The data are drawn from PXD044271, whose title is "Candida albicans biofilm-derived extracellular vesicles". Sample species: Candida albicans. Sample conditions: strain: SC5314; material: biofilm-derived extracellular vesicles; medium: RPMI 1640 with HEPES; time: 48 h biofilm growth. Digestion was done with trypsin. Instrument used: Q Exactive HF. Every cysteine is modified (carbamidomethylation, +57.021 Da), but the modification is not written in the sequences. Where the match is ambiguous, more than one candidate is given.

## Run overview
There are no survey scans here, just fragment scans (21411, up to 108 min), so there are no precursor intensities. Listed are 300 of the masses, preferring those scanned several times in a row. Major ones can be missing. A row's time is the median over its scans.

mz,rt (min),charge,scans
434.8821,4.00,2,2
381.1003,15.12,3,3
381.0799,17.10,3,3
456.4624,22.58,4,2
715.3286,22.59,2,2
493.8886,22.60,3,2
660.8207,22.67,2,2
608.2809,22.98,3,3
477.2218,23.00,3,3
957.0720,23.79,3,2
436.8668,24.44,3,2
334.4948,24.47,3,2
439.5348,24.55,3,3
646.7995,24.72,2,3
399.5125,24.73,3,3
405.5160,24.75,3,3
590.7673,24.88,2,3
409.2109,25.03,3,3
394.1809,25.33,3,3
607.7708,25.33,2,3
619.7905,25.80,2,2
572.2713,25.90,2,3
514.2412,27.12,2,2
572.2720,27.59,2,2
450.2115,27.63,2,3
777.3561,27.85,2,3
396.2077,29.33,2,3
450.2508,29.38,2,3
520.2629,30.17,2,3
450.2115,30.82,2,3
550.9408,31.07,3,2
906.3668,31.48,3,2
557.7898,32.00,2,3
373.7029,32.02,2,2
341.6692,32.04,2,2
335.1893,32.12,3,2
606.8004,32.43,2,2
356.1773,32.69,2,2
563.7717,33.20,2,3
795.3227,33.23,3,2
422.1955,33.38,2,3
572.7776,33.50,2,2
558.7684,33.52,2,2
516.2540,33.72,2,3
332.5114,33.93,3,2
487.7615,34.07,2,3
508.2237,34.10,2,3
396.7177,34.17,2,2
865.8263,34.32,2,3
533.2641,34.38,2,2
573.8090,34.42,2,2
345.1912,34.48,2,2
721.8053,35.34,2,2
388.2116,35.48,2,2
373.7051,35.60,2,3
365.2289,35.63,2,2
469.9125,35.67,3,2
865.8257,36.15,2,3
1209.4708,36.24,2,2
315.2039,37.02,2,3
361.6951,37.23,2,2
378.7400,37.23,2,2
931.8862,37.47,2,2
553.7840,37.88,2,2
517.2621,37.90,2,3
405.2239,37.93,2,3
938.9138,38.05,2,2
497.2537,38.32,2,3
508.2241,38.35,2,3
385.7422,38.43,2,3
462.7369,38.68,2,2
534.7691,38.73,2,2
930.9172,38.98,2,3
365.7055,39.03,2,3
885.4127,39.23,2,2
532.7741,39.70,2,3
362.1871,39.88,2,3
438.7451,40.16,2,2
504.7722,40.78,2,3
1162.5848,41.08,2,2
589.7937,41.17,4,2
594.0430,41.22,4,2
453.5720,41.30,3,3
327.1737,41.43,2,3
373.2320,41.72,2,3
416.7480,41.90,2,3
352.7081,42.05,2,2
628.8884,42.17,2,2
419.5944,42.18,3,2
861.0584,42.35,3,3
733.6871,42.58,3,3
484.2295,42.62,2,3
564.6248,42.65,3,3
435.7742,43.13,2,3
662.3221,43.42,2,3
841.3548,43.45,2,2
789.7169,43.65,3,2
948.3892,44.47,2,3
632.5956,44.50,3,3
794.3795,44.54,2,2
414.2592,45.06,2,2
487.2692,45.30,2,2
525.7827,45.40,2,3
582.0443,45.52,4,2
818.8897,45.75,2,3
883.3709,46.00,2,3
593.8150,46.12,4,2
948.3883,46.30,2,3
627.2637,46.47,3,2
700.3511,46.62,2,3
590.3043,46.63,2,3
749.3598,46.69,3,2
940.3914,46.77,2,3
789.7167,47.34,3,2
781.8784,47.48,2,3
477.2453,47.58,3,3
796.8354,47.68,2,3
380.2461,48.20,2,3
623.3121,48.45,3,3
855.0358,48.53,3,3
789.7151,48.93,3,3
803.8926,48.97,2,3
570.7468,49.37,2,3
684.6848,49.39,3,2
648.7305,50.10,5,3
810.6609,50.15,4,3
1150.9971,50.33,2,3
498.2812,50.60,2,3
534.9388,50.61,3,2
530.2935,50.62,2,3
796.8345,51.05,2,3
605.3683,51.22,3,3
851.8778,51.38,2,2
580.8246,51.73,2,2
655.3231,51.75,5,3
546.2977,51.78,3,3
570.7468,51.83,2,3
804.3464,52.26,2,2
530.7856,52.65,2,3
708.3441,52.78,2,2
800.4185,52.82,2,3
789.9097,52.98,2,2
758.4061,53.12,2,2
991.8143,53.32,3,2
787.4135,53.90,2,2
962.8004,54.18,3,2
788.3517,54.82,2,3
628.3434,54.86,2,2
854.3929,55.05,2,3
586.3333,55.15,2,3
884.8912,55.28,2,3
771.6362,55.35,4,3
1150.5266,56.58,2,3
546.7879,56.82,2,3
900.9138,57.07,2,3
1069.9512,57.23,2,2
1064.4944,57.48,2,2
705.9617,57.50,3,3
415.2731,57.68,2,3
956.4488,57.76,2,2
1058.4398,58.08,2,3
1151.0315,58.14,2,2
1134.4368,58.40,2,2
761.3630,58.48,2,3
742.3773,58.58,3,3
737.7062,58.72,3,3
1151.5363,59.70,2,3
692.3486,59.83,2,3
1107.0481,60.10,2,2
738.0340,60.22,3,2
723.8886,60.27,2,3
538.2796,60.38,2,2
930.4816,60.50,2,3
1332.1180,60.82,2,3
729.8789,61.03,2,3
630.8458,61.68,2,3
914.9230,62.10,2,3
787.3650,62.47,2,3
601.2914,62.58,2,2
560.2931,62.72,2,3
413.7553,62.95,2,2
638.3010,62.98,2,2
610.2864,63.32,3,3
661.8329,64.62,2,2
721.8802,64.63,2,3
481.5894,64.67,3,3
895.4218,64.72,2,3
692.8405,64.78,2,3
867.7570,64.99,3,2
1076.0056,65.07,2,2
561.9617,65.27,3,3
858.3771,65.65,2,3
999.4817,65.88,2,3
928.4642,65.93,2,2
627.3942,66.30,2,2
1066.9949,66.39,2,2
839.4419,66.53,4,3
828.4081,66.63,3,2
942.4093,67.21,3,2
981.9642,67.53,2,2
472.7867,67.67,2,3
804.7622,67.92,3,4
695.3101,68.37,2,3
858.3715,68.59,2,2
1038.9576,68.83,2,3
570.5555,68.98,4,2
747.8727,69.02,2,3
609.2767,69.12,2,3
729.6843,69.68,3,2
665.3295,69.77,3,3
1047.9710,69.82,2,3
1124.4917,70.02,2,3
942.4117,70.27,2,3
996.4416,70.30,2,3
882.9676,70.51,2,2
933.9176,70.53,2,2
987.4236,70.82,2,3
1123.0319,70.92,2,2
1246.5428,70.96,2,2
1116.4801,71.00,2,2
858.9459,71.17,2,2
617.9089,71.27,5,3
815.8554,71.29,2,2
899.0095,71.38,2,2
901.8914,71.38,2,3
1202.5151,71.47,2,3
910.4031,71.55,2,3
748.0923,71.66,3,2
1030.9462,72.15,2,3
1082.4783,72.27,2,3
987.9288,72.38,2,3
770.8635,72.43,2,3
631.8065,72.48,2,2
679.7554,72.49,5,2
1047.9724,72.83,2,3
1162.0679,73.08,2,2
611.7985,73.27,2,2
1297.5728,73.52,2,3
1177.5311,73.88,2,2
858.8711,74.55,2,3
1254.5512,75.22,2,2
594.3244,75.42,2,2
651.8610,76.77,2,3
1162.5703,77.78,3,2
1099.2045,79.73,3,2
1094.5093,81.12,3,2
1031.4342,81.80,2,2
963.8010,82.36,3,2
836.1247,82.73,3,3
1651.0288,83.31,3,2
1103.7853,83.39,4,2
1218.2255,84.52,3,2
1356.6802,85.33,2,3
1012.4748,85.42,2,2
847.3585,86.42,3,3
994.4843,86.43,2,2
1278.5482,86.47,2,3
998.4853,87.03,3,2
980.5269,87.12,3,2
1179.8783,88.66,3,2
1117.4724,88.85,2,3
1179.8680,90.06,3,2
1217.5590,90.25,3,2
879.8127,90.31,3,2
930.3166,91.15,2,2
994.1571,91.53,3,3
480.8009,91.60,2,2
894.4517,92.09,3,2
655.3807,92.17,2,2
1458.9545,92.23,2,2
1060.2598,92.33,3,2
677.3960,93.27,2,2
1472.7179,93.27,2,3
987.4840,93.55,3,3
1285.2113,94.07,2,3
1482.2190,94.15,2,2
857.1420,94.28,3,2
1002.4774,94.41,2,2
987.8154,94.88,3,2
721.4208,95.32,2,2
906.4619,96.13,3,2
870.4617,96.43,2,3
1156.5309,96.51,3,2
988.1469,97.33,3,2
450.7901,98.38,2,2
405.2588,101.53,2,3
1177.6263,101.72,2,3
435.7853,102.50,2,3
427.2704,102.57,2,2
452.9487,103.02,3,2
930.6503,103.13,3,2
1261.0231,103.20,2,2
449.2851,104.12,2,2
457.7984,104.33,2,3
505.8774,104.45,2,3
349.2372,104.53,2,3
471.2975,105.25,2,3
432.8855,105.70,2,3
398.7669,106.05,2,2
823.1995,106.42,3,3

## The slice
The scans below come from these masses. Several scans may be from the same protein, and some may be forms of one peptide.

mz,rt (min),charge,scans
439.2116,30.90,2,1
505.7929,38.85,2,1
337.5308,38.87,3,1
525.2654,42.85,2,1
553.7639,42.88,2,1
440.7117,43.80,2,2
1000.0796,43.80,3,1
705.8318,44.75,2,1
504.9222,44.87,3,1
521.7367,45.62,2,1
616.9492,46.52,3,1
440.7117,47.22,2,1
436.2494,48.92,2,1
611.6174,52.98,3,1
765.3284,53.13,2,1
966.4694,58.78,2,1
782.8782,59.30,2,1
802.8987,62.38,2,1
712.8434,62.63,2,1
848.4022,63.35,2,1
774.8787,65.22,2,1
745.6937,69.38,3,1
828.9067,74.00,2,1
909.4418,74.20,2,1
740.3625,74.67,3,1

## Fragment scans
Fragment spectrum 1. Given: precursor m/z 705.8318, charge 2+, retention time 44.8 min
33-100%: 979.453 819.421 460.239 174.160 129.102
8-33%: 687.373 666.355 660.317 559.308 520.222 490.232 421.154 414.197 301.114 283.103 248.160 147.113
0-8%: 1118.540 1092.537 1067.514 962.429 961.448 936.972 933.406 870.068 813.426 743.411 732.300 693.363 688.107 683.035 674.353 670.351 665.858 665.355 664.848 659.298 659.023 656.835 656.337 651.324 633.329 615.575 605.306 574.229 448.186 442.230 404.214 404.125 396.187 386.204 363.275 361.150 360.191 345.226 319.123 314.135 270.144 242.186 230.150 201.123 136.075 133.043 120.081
Fragment matches: 147.113 is y1+ +K, 248.160 is y2+ +T, 460.239 is y4+ +PD, 559.308 is y5+ +V, 819.421 is y7+ +PY, 979.453 is y8+ +C, 490.232 is y8++, 1092.537 is y9+ +I, 319.123 is b4+, 129.102 is y1-H2O+, 230.150 is y2-H2O+, 442.230 is y4-H2O+, 961.448 is y8-H2O+, 962.429 is y8-NH3+, 301.114 is b4-H2O+, 414.197 is b5-H2O+, 574.229 is b6-H2O+, 933.406 is b9-H2O+, 201.123 is internal-SI, 314.135 is internal-PDT, 360.191 is internal-PYV, 421.154 is internal-CPY, 448.186 is internal-SSIC, 520.222 is internal-CPYV, 133.043 is imm C(cam), 136.075 is imm Y
Top hit: GSSSICPYVPDTK
Match confidence: near certain, 99%
Protein: Lysophospholipase (PLB4.5, A0A1D8PGF0)

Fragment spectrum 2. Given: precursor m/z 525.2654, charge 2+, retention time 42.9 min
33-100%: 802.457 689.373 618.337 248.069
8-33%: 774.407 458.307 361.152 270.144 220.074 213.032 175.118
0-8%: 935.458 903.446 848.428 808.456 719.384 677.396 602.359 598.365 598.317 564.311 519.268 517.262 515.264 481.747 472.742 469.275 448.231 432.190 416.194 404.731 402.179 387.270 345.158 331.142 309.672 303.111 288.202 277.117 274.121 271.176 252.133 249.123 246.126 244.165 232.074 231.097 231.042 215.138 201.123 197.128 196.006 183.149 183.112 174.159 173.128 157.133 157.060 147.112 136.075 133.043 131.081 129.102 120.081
Fragment matches: 175.118 is y1+ +R, 288.202 is y2+ +I, 387.270 is y3+ +V, 458.307 is y4+ +A, 618.337 is y5+ +C, 309.672 is y5++, 689.373 is y6+ +A, 802.457 is y7+ +I, 481.747 is y8++ +C, 248.069 is b2+ +SC, 361.152 is b3+ +I, 432.190 is b4+ +A, 271.176 is y2-NH3+, 220.074 is a2+, 232.074 is internal-AC, 246.126 is internal-CI-CO, 274.121 is internal-CI, 303.111 is internal-ACA, 331.142 is internal-CAV, 345.158 is internal-CIA, 402.179 is internal-ACAV, 416.194 is internal-IACA, 133.043 is imm C(cam)
Top hit: SCIACAVIR
Match confidence: near certain, 99%
Protein: Lysophospholipase (PLB4.5, A0A1D8PGF0)
Further peaks fit a co-eluting peptide: LSETVAICR [z=2] - 201.123 is b2+, 448.231 is y3+, 519.268 is y4+, 719.384 is y6+, 848.428 is y7+, 935.458 is y8+

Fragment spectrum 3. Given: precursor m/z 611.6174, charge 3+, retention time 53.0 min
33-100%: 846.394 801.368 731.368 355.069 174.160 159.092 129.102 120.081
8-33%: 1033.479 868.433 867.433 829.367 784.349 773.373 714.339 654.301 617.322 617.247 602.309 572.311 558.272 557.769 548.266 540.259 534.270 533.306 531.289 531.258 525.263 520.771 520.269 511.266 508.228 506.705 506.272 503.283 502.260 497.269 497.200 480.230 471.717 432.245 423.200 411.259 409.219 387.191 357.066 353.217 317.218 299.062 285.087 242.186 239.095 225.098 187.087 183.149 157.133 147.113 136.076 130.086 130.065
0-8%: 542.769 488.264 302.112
Fragment matches: 147.113 is y1+ +K, 317.218 is y3+ +GI, 432.245 is y4+ +D, 503.283 is y5+ +A, 617.322 is y6+ +N, 731.368 is y7+ +N, 846.394 is y8+ +D, 409.219 is b4+, 540.259 is b5+ +M, 654.301 is b6+ +N, 801.368 is b7+ +F, 129.102 is y1-H2O+, 130.086 is y1-NH3+, 242.186 is y2-H2O+, 714.339 is y7-NH3+, 829.367 is y8-NH3+, 508.228 is y9-NH3++, 784.349 is b7-NH3+, 157.133 is a2+, 773.373 is a7+, 225.098 is internal-SH, 302.112 is internal-WD, 120.081 is imm F, 159.092 is imm W
Top hit: ALSHMNFWDNNADGIK
Match confidence: near certain, 99%
Protein: Lysophospholipase (PLB4.5, A0A1D8PGF0)

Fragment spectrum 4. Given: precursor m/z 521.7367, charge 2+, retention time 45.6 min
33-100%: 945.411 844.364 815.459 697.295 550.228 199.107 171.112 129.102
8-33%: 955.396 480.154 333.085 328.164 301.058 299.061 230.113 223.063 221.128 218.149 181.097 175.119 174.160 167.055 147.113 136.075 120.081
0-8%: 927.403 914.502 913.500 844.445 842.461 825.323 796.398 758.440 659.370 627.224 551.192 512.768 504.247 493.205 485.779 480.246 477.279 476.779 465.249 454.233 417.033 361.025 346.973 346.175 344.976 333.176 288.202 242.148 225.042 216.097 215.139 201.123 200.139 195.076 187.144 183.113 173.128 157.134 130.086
Fragment matches: 147.113 is y1+ +K, 218.149 is y2+ +A, 333.176 is y3+ +D, 493.205 is y4+ +C, 550.228 is y5+ +G, 697.295 is y6+ +F, 844.364 is y7+ +F, 945.411 is y8+ +T, 199.107 is b2+ +PT, 346.175 is b3+ +F, 825.323 is b7+, 129.102 is y1-H2O+, 130.086 is y1-NH3+, 200.139 is y2-H2O+, 201.123 is y2-NH3+, 927.403 is y8-H2O+, 181.097 is b2-H2O+, 328.164 is b3-H2O+, 171.112 is a2+, 333.085 is internal-GCD, 480.154 is internal-FGCD, 120.081 is imm F
Top hit: PTFFGCDAK
Match confidence: near certain, 99%
Protein: Lysophospholipase (PLB4.5, A0A1D8PGF0)

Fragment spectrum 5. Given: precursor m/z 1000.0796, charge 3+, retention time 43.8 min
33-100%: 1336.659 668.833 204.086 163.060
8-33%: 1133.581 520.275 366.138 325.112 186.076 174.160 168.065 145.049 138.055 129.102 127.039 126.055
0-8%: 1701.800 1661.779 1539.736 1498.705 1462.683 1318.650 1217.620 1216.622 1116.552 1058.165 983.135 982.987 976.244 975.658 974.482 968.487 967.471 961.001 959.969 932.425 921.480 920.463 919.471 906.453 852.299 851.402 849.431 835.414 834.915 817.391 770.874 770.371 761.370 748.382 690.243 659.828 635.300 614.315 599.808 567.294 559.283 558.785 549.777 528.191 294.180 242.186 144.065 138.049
Fragment matches: 294.180 is y2+ +FK, 520.275 is y4+ +PE, 635.300 is y5+ +D, 748.382 is y6+ +I, 849.431 is y7+ +T, 906.453 is y8+ +G, 614.315 is b6+, 129.102 is y1-H2O+, 138.055 is ox HexNAc fragment, 144.065 is ox HexNAc fragment, 168.065 is ox HexNAc-2H2O, 186.076 is ox HexNAc-H2O, 204.086 is ox HexNAc, 366.138 is ox HexHexNAc, 528.191 is ox Hex2HexNAc, 567.294 is Y0++, 668.833 is Y1++, 770.371 is Y2++, 851.402 is Y3++, 932.425 is Y4++, 1133.581 is Y0+, 1336.659 is Y1+, 1539.736 is Y2+, 1701.800 is Y3+, 770.874 is Y2++ M+1
Top hit: LN(HexNAc2Hex9)GTIDPEFK
Match confidence: very likely, 90%
Protein: Lysophospholipase (PLB4.5, A0A1D8PGF0)

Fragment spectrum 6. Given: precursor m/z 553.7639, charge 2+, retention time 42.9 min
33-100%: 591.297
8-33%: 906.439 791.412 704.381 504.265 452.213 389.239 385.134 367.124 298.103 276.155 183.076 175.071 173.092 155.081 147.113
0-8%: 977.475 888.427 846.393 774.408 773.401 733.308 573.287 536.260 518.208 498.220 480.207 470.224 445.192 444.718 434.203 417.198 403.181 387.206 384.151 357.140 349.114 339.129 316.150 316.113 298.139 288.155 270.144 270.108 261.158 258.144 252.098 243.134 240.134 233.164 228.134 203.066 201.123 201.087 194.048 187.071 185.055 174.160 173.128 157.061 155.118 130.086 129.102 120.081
Fragment matches: 147.113 is y1+ +K, 276.155 is y2+ +E, 389.239 is y3+ +L, 504.265 is y4+ +D, 591.297 is y5+ +S, 704.381 is y6+ +I, 791.412 is y7+ +S, 906.439 is y8+ +D, 977.475 is y9+ +A, 201.087 is b2+ +EA, 316.113 is b3+ +D, 129.102 is y1-H2O+, 130.086 is y1-NH3+, 258.144 is y2-H2O+, 573.287 is y5-H2O+, 773.401 is y7-H2O+, 387.206 is y7-H2O++, 888.427 is y8-H2O+, 444.718 is y8-H2O++, 183.076 is b2-H2O+, 298.103 is b3-H2O+, 385.134 is b4-H2O+, 498.220 is b5-H2O+, 173.092 is a2+, 173.128 is internal-SI-CO, 175.071 is internal-DS-CO, 185.055 is internal-DS-H2O, 187.071 is internal-AD, 201.123 is internal-SI, 203.066 is internal-DS, 243.134 is internal-LE, 270.144 is internal-SIS-H2O, 288.155 is internal-SIS, 298.139 is internal-DSI-H2O, 316.150 is internal-DSI, 403.181 is internal-DSIS, 445.192 is internal-SDLE
Top hit: EADSISDLEK
Match confidence: near certain, 99%
Protein: Lysophospholipase (PLB4.5, A0A1D8PGF0)

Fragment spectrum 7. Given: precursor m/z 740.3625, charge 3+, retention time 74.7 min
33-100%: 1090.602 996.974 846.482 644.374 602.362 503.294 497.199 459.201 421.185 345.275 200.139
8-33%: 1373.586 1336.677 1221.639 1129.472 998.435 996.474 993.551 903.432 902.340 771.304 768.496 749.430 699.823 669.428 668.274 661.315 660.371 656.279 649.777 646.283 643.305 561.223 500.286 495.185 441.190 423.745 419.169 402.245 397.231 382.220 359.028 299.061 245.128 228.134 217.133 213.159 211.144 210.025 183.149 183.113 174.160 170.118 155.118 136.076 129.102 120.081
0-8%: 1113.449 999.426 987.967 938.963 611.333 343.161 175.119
Fragment matches: 175.119 is y1+ +R, 402.245 is y4+ +GLG, 503.294 is y5+ +T, 602.362 is y6+ +V, 749.430 is y7+ +F, 846.482 is y8+ +P, 423.745 is y8++, 993.551 is y9+ +F, 1090.602 is y10+ +P, 1221.639 is y11+ +M, 1336.677 is y12+ +D, 938.963 is y17++, 996.474 is y18++ +D, 228.134 is b2+ +NI, 343.161 is b3+ +D, 998.435 is b9+, 1129.472 is b10+ +M, 1373.586 is b12+ +PF, 987.967 is y18-NH3++, 200.139 is a2+, 217.133 is internal-PF-CO, 245.128 is internal-PF, 120.081 is imm F, 996.974 is y18++ M+1
Top hit: NIDAFANHDMPFPFVTGLGR
Match confidence: near certain, 99%
Protein: Lysophospholipase (PLB4.5, A0A1D8PGF0)

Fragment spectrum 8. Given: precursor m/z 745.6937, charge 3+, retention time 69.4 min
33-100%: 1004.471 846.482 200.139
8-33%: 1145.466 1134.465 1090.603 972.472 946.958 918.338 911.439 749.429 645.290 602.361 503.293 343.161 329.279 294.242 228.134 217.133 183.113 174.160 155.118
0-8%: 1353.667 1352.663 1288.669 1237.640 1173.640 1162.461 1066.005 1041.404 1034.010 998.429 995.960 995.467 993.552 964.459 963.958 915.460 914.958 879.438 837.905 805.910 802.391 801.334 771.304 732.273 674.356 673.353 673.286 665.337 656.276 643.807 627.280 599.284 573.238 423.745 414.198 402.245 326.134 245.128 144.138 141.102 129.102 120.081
Against scan 7, the neutral mass is about 15.99 Da heavier. Recurring here: that scan's y4+, y5+, y6+, y7+, y8+, y8++, y9+ and y10+. Shifted by that mass, divided by the ion's charge: scan 7's b10+ to 1145.466, y11+ to 1237.640, y12+ to 1352.663, y17++ to 946.958, y18++ to 1004.471.
Fragment matches: 402.245 is y4+, 503.293 is y5+ +T, 602.361 is y6+ +V, 749.429 is y7+ +F, 846.482 is y8+ +P, 423.745 is y8++, 993.552 is y9+ +F, 1090.603 is y10+ +P, 1237.640 is y11+ +M(ox), 1352.663 is y12+ +D, 802.391 is y14++ +NH, 837.905 is y15++ +A, 911.439 is y16++ +F, 946.958 is y17++ +A, 1004.471 is y18++ +D, 228.134 is b2+ +NI, 343.161 is b3+ +D, 414.198 is b4+ +A, 998.429 is b9+, 1145.466 is b10+ +M(ox), 573.238 is b10++, 1173.640 is y11-CH4SO+, 1288.669 is y12-CH4SO+, 805.910 is y15-CH4SO++, 879.438 is y16-CH4SO++, 914.958 is y17-CH4SO++, 972.472 is y18-CH4SO++, 995.467 is y18-H2O++, 995.960 is y18-NH3++, 326.134 is b3-NH3+, 200.139 is a2+, 217.133 is internal-PF-CO, 245.128 is internal-PF, 120.081 is imm F, 915.460 is y17-CH4SO++ M+1, 1353.667 is y12+ M+1
Top hit: NIDAFANHDM(ox)PFPFVTGLGR
Match confidence: near certain, 99%
Protein: Lysophospholipase (PLB4.5, A0A1D8PGF0)

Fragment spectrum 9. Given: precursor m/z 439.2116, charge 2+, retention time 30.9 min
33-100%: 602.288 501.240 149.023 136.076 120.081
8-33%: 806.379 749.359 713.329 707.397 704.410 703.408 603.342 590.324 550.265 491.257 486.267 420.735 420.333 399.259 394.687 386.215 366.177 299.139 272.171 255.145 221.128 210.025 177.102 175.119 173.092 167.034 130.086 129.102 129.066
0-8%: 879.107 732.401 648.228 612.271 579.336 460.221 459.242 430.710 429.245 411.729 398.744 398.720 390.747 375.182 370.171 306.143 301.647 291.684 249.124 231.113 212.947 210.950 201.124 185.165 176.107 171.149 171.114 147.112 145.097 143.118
Fragment matches: 175.119 is y1+ +R, 272.171 is y2+ +P, 386.215 is y3+ +N, 501.240 is y4+ +D, 602.288 is y5+ +T, 301.647 is y5++, 749.359 is y6+ +F, 375.182 is y6++, 806.379 is y7+ +G, 129.066 is b2+ +AG, 255.145 is y2-NH3+, 366.177 is y6-H2O++, 394.687 is y7-H2O++, 221.128 is internal-FT-CO, 231.113 is internal-FT-H2O, 249.124 is internal-FT, 306.143 is internal-GFT, 120.081 is imm F
Top hit: AGFTDNPR
Match confidence: near certain, 99%
Protein: Lmo1p (LMO1, A0A1D8PR98)

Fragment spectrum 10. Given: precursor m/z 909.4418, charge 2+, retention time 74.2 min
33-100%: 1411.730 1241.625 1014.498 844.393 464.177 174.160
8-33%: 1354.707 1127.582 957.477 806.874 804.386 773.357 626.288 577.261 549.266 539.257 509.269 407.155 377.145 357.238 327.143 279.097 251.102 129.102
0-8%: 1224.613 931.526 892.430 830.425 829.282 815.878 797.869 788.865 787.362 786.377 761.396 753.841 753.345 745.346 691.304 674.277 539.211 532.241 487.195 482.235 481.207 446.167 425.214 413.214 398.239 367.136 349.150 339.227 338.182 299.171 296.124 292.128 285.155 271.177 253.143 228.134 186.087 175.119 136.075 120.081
Fragment matches: 175.119 is y1+ +R, 338.182 is y2+ +Y, 425.214 is y3+ +S, 482.235 is y4+ +G, 539.257 is y5+ +G, 626.288 is y6+ +S, 773.357 is y7+ +F, 844.393 is y8+ +A, 957.477 is y9+ +L, 1014.498 is y10+ +G, 1127.582 is y11+ +L, 1241.625 is y12+ +N, 1354.707 is y13+ +I, 1411.730 is y14+ +G, 279.097 is b2+ +DY, 407.155 is b3+ +Q, 464.177 is b4+ +G, 577.261 is b5+ +I, 691.304 is b6+ +N, 804.386 is b7+ +L, 761.396 is y15-H2O++, 446.167 is b4-H2O+, 674.277 is b6-NH3+, 786.377 is b7-H2O+, 787.362 is b7-NH3+, 251.102 is a2+, 549.266 is a5+, 186.087 is internal-QG, 228.134 is internal-IN, 285.155 is internal-GIN, 292.128 is internal-YQ, 299.171 is internal-QGI, 349.150 is internal-YQG, 398.239 is internal-GINL, 413.214 is internal-QGIN, 120.081 is imm F, 136.075 is imm Y
Top hit: DYQGINLGLAFSGGSYR
Match confidence: near certain, 99%
Protein: Lysophospholipase (PLB4.5, A0A1D8PGF0)

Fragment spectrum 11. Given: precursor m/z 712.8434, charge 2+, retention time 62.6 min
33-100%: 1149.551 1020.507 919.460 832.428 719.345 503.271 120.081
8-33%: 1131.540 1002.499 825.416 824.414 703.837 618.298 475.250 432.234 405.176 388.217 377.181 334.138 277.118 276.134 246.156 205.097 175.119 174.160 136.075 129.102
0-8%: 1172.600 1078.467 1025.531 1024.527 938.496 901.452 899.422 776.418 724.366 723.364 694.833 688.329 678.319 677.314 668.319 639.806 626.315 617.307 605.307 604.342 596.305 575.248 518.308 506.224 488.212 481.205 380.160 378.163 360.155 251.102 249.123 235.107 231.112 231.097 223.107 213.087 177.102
Fragment matches: 175.119 is y1+ +R, 246.156 is y2+ +A, 432.234 is y3+ +W, 503.271 is y4+ +A, 618.298 is y5+ +D, 719.345 is y6+ +T, 832.428 is y7+ +L, 919.460 is y8+ +S, 1020.507 is y9+ +T, 1149.551 is y10+ +E, 276.134 is b3+ +AGF, 405.176 is b4+ +E, 506.224 is b5+ +T, 901.452 is y8-H2O+, 1002.499 is y9-H2O+, 1131.540 is y10-H2O+, 639.806 is y11-H2O++, 668.319 is y12-H2O++, 488.212 is b5-H2O+, 575.248 is b6-H2O+, 688.329 is b7-H2O+, 377.181 is a4+, 703.837 is precursor-H2O++, 177.102 is internal-GF-CO, 205.097 is internal-GF, 213.087 is internal-ET-H2O, 231.097 is internal-ET, 249.123 is internal-FE-CO, 277.118 is internal-FE, 334.138 is internal-GFE, 360.155 is internal-FET-H2O, 378.163 is internal-FET, 120.081 is imm F
Top hit: AGFETSLTDAWAR
Match confidence: near certain, 99%
Protein: Lysophospholipase (PLB4.5, A0A1D8PGF0)

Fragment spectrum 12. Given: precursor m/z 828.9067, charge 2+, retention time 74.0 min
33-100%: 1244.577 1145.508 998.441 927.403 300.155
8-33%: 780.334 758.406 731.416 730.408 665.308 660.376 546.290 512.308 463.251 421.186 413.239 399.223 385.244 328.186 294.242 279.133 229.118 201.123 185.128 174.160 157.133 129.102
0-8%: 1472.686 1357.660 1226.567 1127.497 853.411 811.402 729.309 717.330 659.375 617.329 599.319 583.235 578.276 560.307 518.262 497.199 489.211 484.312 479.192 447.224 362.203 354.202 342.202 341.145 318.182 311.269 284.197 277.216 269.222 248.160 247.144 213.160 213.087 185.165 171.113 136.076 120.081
Fragment matches: 248.160 is y2+ +TK, 362.203 is y3+ +N, 463.251 is y4+ +T, 578.276 is y5+ +D, 665.308 is y6+ +S, 780.334 is y7+ +D, 927.403 is y8+ +F, 998.441 is y9+ +A, 1145.508 is y10+ +F, 1244.577 is y11+ +V, 1357.660 is y12+ +I, 1472.686 is y13+ +D, 185.128 is b2+ +AL, 300.155 is b3+ +D, 413.239 is b4+ +I, 512.308 is b5+ +V, 659.375 is b6+ +F, 730.408 is b7+ +A, 129.102 is y1-H2O+, 1127.497 is y10-H2O+, 1226.567 is y11-H2O+, 157.133 is a2+, 385.244 is a4+, 484.312 is a5+, 185.165 is internal-IV-CO, 201.123 is internal-LD-CO, 213.160 is internal-IV, 229.118 is internal-LD, 247.144 is internal-VF, 318.182 is internal-VFA, 328.186 is internal-DIV, 342.202 is internal-LDI, 120.081 is imm F
Top hit: ALDIVFAFDSDTNTK
Match confidence: near certain, 99%
Protein: Lysophospholipase (PLB4.5, A0A1D8PGF0)

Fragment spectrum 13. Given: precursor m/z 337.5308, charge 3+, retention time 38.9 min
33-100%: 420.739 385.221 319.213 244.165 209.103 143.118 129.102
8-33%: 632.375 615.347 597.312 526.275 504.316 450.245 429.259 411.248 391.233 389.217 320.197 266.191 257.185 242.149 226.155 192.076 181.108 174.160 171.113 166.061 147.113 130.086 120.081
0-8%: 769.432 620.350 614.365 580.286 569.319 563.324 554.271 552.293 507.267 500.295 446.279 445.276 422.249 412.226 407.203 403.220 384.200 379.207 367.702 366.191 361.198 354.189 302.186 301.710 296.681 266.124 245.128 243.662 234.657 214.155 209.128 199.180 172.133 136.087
Fragment matches: 147.113 is y1+ +K, 244.165 is y2+ +P, 391.233 is y3+ +F, 504.316 is y4+ +L, 632.375 is y5+ +Q, 769.432 is y6+ +H, 385.221 is y6++, 420.739 is y7++ +A, 171.113 is b2+ +GL, 242.149 is b3+ +A, 379.207 is b4+ +H, 507.267 is b5+ +Q, 620.350 is b6+ +L, 129.102 is y1-H2O+, 130.086 is y1-NH3+, 226.155 is y2-H2O+, 615.347 is y5-NH3+, 412.226 is y7-NH3++, 361.198 is b4-H2O+, 245.128 is b5-H2O++, 143.118 is a2+, 214.155 is a3+, 181.108 is internal-AH-CO, 209.103 is internal-AH, 266.124 is internal-HQ, 389.217 is internal-QLF, 450.245 is internal-LAHQ, 526.275 is internal-HQLF, 120.081 is imm F
Top hit: GLAHQLFPK
Match confidence: near certain, 99%
Protein: Lysophospholipase (PLB4.5, A0A1D8PGF0)

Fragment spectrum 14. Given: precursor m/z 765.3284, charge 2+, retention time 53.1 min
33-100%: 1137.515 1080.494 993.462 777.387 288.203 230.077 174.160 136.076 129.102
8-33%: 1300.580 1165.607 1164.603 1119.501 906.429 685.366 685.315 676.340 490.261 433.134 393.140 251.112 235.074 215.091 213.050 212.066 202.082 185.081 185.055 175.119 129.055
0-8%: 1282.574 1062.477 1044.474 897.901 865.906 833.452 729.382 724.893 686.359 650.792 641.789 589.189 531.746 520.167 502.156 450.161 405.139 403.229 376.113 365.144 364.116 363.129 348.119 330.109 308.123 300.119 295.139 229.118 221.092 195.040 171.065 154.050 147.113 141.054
Fragment matches: 175.119 is y1+ +R, 288.203 is y2+ +I, 403.229 is y3+ +D, 490.261 is y4+ +S, 676.340 is y5+ +W, 777.387 is y6+ +T, 906.429 is y7+ +E, 993.462 is y8+ +S, 1080.494 is y9+ +S, 1137.515 is y10+ +G, 1300.580 is y11+ +Y, 650.792 is y11++, 230.077 is b2+ +DN, 393.140 is b3+ +Y, 450.161 is b4+ +G, 1062.477 is y9-H2O+, 531.746 is y9-H2O++, 1119.501 is y10-H2O+, 1282.574 is y11-H2O+, 641.789 is y11-H2O++, 212.066 is b2-H2O+, 213.050 is b2-NH3+, 376.113 is b3-NH3+, 433.134 is b4-NH3+, 520.167 is b5-NH3+, 202.082 is a2+, 365.144 is a3+, 221.092 is internal-YG, 229.118 is internal-DI, 308.123 is internal-YGS, 136.076 is imm Y
Top hit: DNYGSSETWSDIR
Match confidence: near certain, 99%
Protein: Lysophospholipase (PLB4.5, A0A1D8PGF0)

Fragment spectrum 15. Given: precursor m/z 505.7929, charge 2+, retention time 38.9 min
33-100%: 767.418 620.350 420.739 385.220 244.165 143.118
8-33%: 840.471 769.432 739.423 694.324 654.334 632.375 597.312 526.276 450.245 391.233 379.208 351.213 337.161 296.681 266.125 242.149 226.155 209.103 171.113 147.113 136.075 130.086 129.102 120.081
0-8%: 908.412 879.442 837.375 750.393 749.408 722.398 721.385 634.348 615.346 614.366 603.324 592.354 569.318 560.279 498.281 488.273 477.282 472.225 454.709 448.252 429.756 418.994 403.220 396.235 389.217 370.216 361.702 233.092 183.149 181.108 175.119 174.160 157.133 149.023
Same neutral mass as scan 13, at another charge and at about the same time. The peaks in common include that scan's b6+, y1+, y2+, y3+, y5+, y6+, y6++ and y7++.
Fragment matches: 147.113 is y1+ +K, 244.165 is y2+ +P, 391.233 is y3+ +F, 632.375 is y5+ +QL, 769.432 is y6+ +H, 385.220 is y6++, 840.471 is y7+ +A, 420.739 is y7++, 477.282 is y8++ +L, 171.113 is b2+ +GL, 242.149 is b3+ +A, 379.208 is b4+ +H, 620.350 is b6+ +QL, 767.418 is b7+ +F, 129.102 is y1-H2O+, 130.086 is y1-NH3+, 226.155 is y2-H2O+, 615.346 is y5-NH3+, 603.324 is b6-NH3+, 749.408 is b7-H2O+, 750.393 is b7-NH3+, 143.118 is a2+, 351.213 is a4+, 592.354 is a6+, 739.423 is a7+, 181.108 is internal-AH-CO, 209.103 is internal-AH, 266.125 is internal-HQ, 337.161 is internal-AHQ, 389.217 is internal-QLF, 450.245 is internal-LAHQ, 526.276 is internal-HQLF, 120.081 is imm F
Top hit: GLAHQLFPK
Match confidence: near certain, 99%
Protein: Lysophospholipase (PLB4.5, A0A1D8PGF0)

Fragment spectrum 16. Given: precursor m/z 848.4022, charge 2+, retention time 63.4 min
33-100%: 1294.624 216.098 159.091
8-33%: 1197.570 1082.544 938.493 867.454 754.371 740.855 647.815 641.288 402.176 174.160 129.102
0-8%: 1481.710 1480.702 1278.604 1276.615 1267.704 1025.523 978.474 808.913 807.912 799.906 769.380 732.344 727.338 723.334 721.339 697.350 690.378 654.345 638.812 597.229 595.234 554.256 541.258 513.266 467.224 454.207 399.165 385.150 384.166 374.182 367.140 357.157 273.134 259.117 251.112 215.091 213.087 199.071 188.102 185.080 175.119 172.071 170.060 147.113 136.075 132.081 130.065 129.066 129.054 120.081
Fragment matches: 175.119 is y1+ +R, 467.224 is y3+ +YE, 554.256 is y4+ +S, 641.288 is y5+ +S, 754.371 is y6+ +I, 867.454 is y7+ +L, 938.493 is y8+ +A, 1025.523 is y9+ +S, 513.266 is y9++, 1082.544 is y10+ +G, 1197.570 is y11+ +D, 1294.624 is y12+ +P, 647.815 is y12++, 1480.702 is y13+ +W, 740.855 is y13++, 216.098 is b2+ +TN, 402.176 is b3+ +W, 1276.615 is y12-H2O+, 638.812 is y12-H2O++, 732.344 is y13-NH3++, 199.071 is b2-NH3+, 384.166 is b3-H2O+, 385.150 is b3-NH3+, 597.229 is b5-NH3+, 188.102 is a2+, 374.182 is a3+, 213.087 is internal-PD, 399.165 is internal-WPD, 541.258 is internal-PDGSAL, 136.075 is imm Y, 159.091 is imm W, 1481.710 is y13+ M+1
Top hit: TNWPDGSALISSYER
Match confidence: near certain, 99%
Protein: Lysophospholipase (PLB4.5, A0A1D8PGF0)

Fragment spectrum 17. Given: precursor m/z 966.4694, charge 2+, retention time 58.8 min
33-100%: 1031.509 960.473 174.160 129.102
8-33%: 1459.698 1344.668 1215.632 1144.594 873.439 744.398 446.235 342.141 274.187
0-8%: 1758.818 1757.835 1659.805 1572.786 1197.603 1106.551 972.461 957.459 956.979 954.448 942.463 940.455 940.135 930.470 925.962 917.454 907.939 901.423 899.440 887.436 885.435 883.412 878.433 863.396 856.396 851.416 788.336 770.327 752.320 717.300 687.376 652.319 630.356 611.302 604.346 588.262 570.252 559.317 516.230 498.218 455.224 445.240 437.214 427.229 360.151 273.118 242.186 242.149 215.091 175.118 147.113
Fragment matches: 175.118 is y1+ +R, 274.187 is y2+ +V, 446.235 is y4+ +GD, 559.317 is y5+ +I, 630.356 is y6+ +A, 687.376 is y7+ +G, 744.398 is y8+ +G, 873.439 is y9+ +E, 960.473 is y10+ +S, 1031.509 is y11+ +A, 1144.594 is y12+ +L, 1215.632 is y13+ +A, 1344.668 is y14+ +E, 1459.698 is y15+ +D, 1572.786 is y16+ +I, 1659.805 is y17+ +S, 273.118 is b3+ +SGQ, 360.151 is b4+ +S, 588.262 is b6+ +ID, 717.300 is b7+ +E, 788.336 is b8+ +A, 901.423 is b9+ +L, 972.461 is b10+ +A, 942.463 is y10-H2O+, 885.435 is y18-H2O++, 342.141 is b4-H2O+, 455.224 is b5-H2O+, 570.252 is b6-H2O+, 770.327 is b8-H2O+, 883.412 is b9-H2O+, 954.448 is b10-H2O+, 957.459 is precursor-H2O++, 242.149 is internal-GAI
Top hit: SGQSIDEALASEGGAIGDVR
Match confidence: near certain, 99%
Protein: Lmo1p (LMO1, A0A1D8PR98)

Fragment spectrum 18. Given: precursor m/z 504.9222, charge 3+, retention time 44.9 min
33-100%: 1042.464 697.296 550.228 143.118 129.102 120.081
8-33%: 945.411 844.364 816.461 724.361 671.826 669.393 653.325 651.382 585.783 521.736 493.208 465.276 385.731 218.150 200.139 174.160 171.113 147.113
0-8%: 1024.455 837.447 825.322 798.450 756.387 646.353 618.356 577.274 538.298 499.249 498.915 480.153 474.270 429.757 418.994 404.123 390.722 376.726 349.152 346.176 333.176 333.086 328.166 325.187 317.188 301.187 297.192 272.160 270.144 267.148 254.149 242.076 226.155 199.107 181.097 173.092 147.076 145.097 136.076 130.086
Against scan 4, this peptide measures about 470.29 Da heavier. The peaks in common include scan 4's y1+, y2+, y3+, y4+, y5+, y6+, y7+ and y8+. Moved by the same mass: that scan's b2+ to 669.393 (b7+ here), b3+ to 816.461 (b8+ here).
Fragment matches: 147.113 is y1+ +K, 218.150 is y2+ +A, 333.176 is y3+ +D, 493.208 is y4+ +C, 550.228 is y5+ +G, 697.296 is y6+ +F, 349.152 is y6++, 844.364 is y7+ +F, 945.411 is y8+ +T, 1042.464 is y9+ +P, 521.736 is y9++, 585.783 is y10++ +K, 671.826 is y12++ +TA, 171.113 is b2+ +GL, 272.160 is b3+ +T, 669.393 is b7+, 816.461 is b8+ +F, 129.102 is y1-H2O+, 130.086 is y1-NH3+, 200.139 is y2-H2O+, 1024.455 is y9-H2O+, 577.274 is y10-NH3++, 254.149 is b3-H2O+, 325.187 is b4-H2O+, 651.382 is b7-H2O+, 798.450 is b8-H2O+, 143.118 is a2+, 498.915 is precursor-H2O+++, 499.249 is precursor-NH3+++, 145.097 is internal-TA-CO, 173.092 is internal-TA, 181.097 is internal-PT-H2O, 199.107 is internal-PT, 226.155 is internal-KP, 297.192 is internal-AKP, 301.187 is internal-TAK, 328.166 is internal-PTF-H2O, 333.086 is internal-GCD, 346.176 is internal-PTF, 404.123 is internal-GCDA, 474.270 is internal-KPTF, 480.153 is internal-FGCD, 120.081 is imm F
Top hit: GLTAKPTFFGCDAK
Match confidence: near certain, 99%
Protein: Lysophospholipase (PLB4.5, A0A1D8PGF0)

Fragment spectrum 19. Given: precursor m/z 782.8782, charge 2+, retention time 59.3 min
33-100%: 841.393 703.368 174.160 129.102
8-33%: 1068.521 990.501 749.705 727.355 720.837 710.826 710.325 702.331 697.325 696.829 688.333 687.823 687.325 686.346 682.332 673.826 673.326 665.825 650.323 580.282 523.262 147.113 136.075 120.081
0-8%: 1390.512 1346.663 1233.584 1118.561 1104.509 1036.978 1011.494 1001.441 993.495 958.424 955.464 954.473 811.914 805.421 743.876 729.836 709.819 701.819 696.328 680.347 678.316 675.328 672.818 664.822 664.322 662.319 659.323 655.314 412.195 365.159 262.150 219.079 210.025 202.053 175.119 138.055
Fragment matches: 175.119 is y1+ +R, 262.150 is y2+ +S, 805.421 is y7+, 990.501 is y9+ +GQ, 1118.561 is y11+ +GA, 1233.584 is y12+ +N(deam), 1346.663 is y13+ +L, 219.079 is b2+ +AM(ox), 696.328 is b8-CH4SO+, 1011.494 is b11-CH4SO+
Top hit: AM(ox)LN(deam)GAGQLMALDSR
Match confidence: likely, 80%
Other contenders: none of these [long shot, 20%]
Protein: Lysophospholipase (PLB4.5, A0A1D8PGF0), if the peptide is right

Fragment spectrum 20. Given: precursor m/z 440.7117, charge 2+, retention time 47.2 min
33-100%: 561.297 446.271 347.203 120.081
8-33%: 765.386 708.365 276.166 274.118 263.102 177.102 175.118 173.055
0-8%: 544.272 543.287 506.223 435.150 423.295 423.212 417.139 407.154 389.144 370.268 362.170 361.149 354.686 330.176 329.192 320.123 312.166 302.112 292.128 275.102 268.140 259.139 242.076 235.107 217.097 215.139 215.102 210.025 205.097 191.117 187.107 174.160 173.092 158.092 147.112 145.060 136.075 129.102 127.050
Fragment matches: 175.118 is y1+ +R, 276.166 is y2+ +T, 347.203 is y3+ +A, 446.271 is y4+ +V, 561.297 is y5+ +D, 708.365 is y6+ +F, 354.686 is y6++, 765.386 is y7+ +G, 173.055 is b2+ +N(deam)G, 320.123 is b3+ +F, 435.150 is b4+ +D, 158.092 is y1-NH3+, 259.139 is y2-NH3+, 329.192 is y3-H2O+, 330.176 is y3-NH3+, 543.287 is y5-H2O+, 544.272 is y5-NH3+, 302.112 is b3-H2O+, 417.139 is b4-H2O+, 145.060 is a2+, 292.128 is a3+, 407.154 is a4+, 173.092 is internal-AT, 177.102 is internal-GF-CO, 187.107 is internal-DV-CO, 205.097 is internal-GF, 215.102 is internal-DV, 235.107 is internal-FD-CO, 263.102 is internal-FD, 362.170 is internal-FDV, 120.081 is imm F
Top hit: N(deam)GFDVATR
Match confidence: near certain, 99%
Protein: Lysophospholipase (PLB4.5, A0A1D8PGF0)

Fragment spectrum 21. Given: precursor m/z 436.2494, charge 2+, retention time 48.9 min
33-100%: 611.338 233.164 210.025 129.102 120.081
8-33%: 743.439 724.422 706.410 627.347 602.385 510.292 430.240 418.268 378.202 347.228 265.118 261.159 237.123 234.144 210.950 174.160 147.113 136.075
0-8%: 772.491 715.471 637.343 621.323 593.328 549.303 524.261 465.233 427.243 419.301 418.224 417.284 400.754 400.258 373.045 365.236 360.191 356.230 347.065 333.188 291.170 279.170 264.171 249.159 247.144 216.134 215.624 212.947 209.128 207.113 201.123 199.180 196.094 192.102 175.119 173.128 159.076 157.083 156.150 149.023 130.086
Fragment matches: 147.113 is y1+ +K, 234.144 is y2+ +S, 347.228 is y3+ +L, 510.292 is y4+ +Y, 611.338 is y5+ +T, 724.422 is y6+ +L, 261.159 is b2+ +FL, 129.102 is y1-H2O+, 130.086 is y1-NH3+, 216.134 is y2-H2O+, 593.328 is y5-H2O+, 706.410 is y6-H2O+, 233.164 is a2+, 427.243 is precursor-H2O++, 173.128 is internal-LS-CO, 201.123 is internal-LS, 237.123 is internal-TY-CO, 265.118 is internal-TY, 360.191 is internal-LTY-H2O, 378.202 is internal-LTY, 465.233 is internal-TYLS, 120.081 is imm F, 136.075 is imm Y
Top hit: FLTYLSK
Match confidence: near certain, 98%
Protein: Lysophospholipase (PLB4.5, A0A1D8PGF0)

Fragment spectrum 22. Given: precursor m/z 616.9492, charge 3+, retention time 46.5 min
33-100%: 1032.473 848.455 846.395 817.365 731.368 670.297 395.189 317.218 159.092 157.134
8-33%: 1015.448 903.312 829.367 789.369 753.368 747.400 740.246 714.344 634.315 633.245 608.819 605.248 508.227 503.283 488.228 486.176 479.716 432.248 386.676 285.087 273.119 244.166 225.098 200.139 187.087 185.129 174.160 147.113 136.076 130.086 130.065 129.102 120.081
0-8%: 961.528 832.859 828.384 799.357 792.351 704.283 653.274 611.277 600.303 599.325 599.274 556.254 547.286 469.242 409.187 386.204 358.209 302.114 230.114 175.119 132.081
Against scan 3, the neutral mass is about 16.00 Da heavier. Recurring here: scan 3's y1+, y3+, y4+, y5+, y7+ and y8+. Shifted by that mass: scan 3's b5+ to 556.254, b6+ to 670.297, b7+ to 817.365.
Fragment matches: 147.113 is y1+ +K, 317.218 is y3+ +GI, 432.248 is y4+ +D, 503.283 is y5+ +A, 731.368 is y7+ +NN, 846.395 is y8+ +D, 1032.473 is y9+ +W, 832.859 is y14++, 185.129 is b2+ +AL, 556.254 is b5+ +SHM(ox), 670.297 is b6+ +N, 817.365 is b7+ +F, 409.187 is b7++, 129.102 is y1-H2O+, 130.086 is y1-NH3+, 600.303 is y6-NH3+, 714.344 is y7-NH3+, 828.384 is y8-H2O+, 829.367 is y8-NH3+, 1015.448 is y9-NH3+, 508.227 is y9-NH3++, 653.274 is b6-NH3+, 753.368 is b7-CH4SO+, 799.357 is b7-H2O+, 157.134 is a2+, 244.166 is a3+, 789.369 is a7+, 611.277 is precursor-NH3+++, 225.098 is internal-SH, 302.114 is internal-WD, 486.176 is internal-SHM(ox)N, 120.081 is imm F, 159.092 is imm W
Top hit: ALSHM(ox)NFWDNNADGIK
Match confidence: near certain, 98%
Protein: Lysophospholipase (PLB4.5, A0A1D8PGF0)

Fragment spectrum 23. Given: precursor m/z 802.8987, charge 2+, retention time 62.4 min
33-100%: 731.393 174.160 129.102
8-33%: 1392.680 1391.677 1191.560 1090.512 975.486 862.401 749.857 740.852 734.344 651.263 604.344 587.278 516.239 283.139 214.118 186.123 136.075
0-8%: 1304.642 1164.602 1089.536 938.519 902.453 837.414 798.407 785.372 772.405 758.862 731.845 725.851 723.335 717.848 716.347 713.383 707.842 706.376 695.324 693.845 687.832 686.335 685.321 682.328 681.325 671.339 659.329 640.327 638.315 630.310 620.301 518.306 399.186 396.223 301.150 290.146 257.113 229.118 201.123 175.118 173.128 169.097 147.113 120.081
Fragment matches: 175.118 is y1+ +R, 290.146 is y2+ +D, 516.239 is y4+ +PE, 587.278 is y5+ +A, 734.344 is y6+ +F, 862.401 is y7+ +Q, 975.486 is y8+ +I, 1090.512 is y9+ +D, 1191.560 is y10+ +T, 1304.642 is y11+ +I, 1391.677 is y12+ +S, 214.118 is b2+ +NV, 301.150 is b3+ +S, 630.310 is b6+ +ITD, 687.832 is y12-NH3++, 283.139 is b3-H2O+, 396.223 is b4-H2O+, 186.123 is a2+, 120.081 is imm F, 1392.680 is y12+ M+1
Top hit: NVSITDIQFAPEDR
Match confidence: near certain, 99%
Protein: Eukaryotic translation initiation factor 3 subunit I (TIF34, Q5AI86)

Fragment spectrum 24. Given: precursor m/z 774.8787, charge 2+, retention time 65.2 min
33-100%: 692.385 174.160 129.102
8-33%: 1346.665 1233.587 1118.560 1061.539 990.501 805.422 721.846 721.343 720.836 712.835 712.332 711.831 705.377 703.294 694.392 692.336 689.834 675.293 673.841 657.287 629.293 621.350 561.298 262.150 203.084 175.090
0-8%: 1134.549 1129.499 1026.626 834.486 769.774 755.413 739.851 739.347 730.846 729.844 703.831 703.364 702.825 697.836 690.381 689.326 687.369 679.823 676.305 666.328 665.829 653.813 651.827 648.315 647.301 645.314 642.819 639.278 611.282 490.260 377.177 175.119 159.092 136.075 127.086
Fragment matches: 175.119 is y1+ +R, 262.150 is y2+ +S, 377.177 is y3+ +D, 490.260 is y4+ +L, 561.298 is y5+ +A, 692.336 is y6+ +M, 805.422 is y7+ +L, 990.501 is y9+ +GQ, 1061.539 is y10+ +A, 1118.560 is y11+ +G, 1233.587 is y12+ +N(deam), 1346.665 is y13+ +L, 673.841 is y13++, 203.084 is b2+ +AM, 730.846 is y14-NH3++, 175.090 is a2+
Top hit: AMLN(deam)GAGQLMALDSR
Match confidence: near certain, 99%
Protein: Lysophospholipase (PLB4.5, A0A1D8PGF0)

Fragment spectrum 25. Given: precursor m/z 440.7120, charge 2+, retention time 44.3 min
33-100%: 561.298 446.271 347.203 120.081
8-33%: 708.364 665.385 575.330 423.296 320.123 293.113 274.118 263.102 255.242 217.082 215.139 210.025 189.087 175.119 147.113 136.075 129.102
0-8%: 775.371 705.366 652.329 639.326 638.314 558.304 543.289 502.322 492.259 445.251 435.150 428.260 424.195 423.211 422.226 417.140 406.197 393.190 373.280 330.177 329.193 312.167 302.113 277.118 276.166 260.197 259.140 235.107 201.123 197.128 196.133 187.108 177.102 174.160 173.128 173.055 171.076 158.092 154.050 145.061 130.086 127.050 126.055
The same precursor as scan 20, but 3 min earlier. Recurring here: that scan's b3+, b4+, y1+, y2+, y3+, y4+, y5+ and y6+.
Fragment matches: 175.119 is y1+ +R, 276.166 is y2+ +T, 347.203 is y3+ +A, 446.271 is y4+ +V, 561.298 is y5+ +D, 708.364 is y6+ +F, 173.055 is b2+ +N(deam)G, 320.123 is b3+ +F, 435.150 is b4+ +D, 158.092 is y1-NH3+, 259.140 is y2-NH3+, 329.193 is y3-H2O+, 330.177 is y3-NH3+, 428.260 is y4-H2O+, 543.289 is y5-H2O+, 302.113 is b3-H2O+, 417.140 is b4-H2O+, 145.061 is a2+, 235.107 is internal-FD-CO, 263.102 is internal-FD, 120.081 is imm F
Top hit: N(deam)GFDVATR
Match confidence: near certain, 99%
Protein: Lysophospholipase (PLB4.5, A0A1D8PGF0)

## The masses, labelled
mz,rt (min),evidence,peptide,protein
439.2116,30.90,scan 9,AGFTDNPR,LMO1
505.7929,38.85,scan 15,GLAHQLFPK,PLB4.5
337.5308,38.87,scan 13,GLAHQLFPK,PLB4.5
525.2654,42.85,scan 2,SCIACAVIR,PLB4.5
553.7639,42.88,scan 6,EADSISDLEK,PLB4.5
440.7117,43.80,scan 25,N(deam)GFDVATR,PLB4.5
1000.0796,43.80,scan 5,LN(HexNAc2Hex9)GTIDPEFK,PLB4.5
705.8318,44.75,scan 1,GSSSICPYVPDTK,PLB4.5
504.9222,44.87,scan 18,GLTAKPTFFGCDAK,PLB4.5
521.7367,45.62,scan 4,PTFFGCDAK,PLB4.5
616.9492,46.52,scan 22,ALSHM(ox)NFWDNNADGIK,PLB4.5
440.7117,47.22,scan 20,N(deam)GFDVATR,PLB4.5
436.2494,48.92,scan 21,FLTYLSK,PLB4.5
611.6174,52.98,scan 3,ALSHMNFWDNNADGIK,PLB4.5
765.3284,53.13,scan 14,DNYGSSETWSDIR,PLB4.5
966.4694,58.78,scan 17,SGQSIDEALASEGGAIGDVR,LMO1
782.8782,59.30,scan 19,AM(ox)LN(deam)GAGQLMALDSR (uncertain),"PLB4.5, if the peptide is right"
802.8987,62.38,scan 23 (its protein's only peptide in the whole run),NVSITDIQFAPEDR,TIF34 (rests on one peptide)
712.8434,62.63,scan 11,AGFETSLTDAWAR,PLB4.5
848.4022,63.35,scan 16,TNWPDGSALISSYER,PLB4.5
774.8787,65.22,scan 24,AMLN(deam)GAGQLMALDSR,PLB4.5
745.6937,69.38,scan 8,NIDAFANHDM(ox)PFPFVTGLGR,PLB4.5
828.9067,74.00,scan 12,ALDIVFAFDSDTNTK,PLB4.5
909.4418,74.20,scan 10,DYQGINLGLAFSGGSYR,PLB4.5
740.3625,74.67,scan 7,NIDAFANHDMPFPFVTGLGR,PLB4.5

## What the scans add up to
- Scans 1, 2, 3, 4, 5, 6, 7, 8, 10, 11, 12, 13, 14, 15, 16, 18, 20, 21, 22, 24 and 25: 17 peptides of Lysophospholipase (PLB4.5, A0A1D8PGF0). These scans cover residues 54-63, 99-130, 217-232, 241-262, 265-297, 391-397, 450-479, 485-497, 503-516 and 563-589 of its 702 residues. Scan 19 may belong here too.
- Scans 9 and 17: 2 peptides of Lmo1p (LMO1, A0A1D8PR98). These scans cover residues 263-270 and 391-410 of its 614 residues.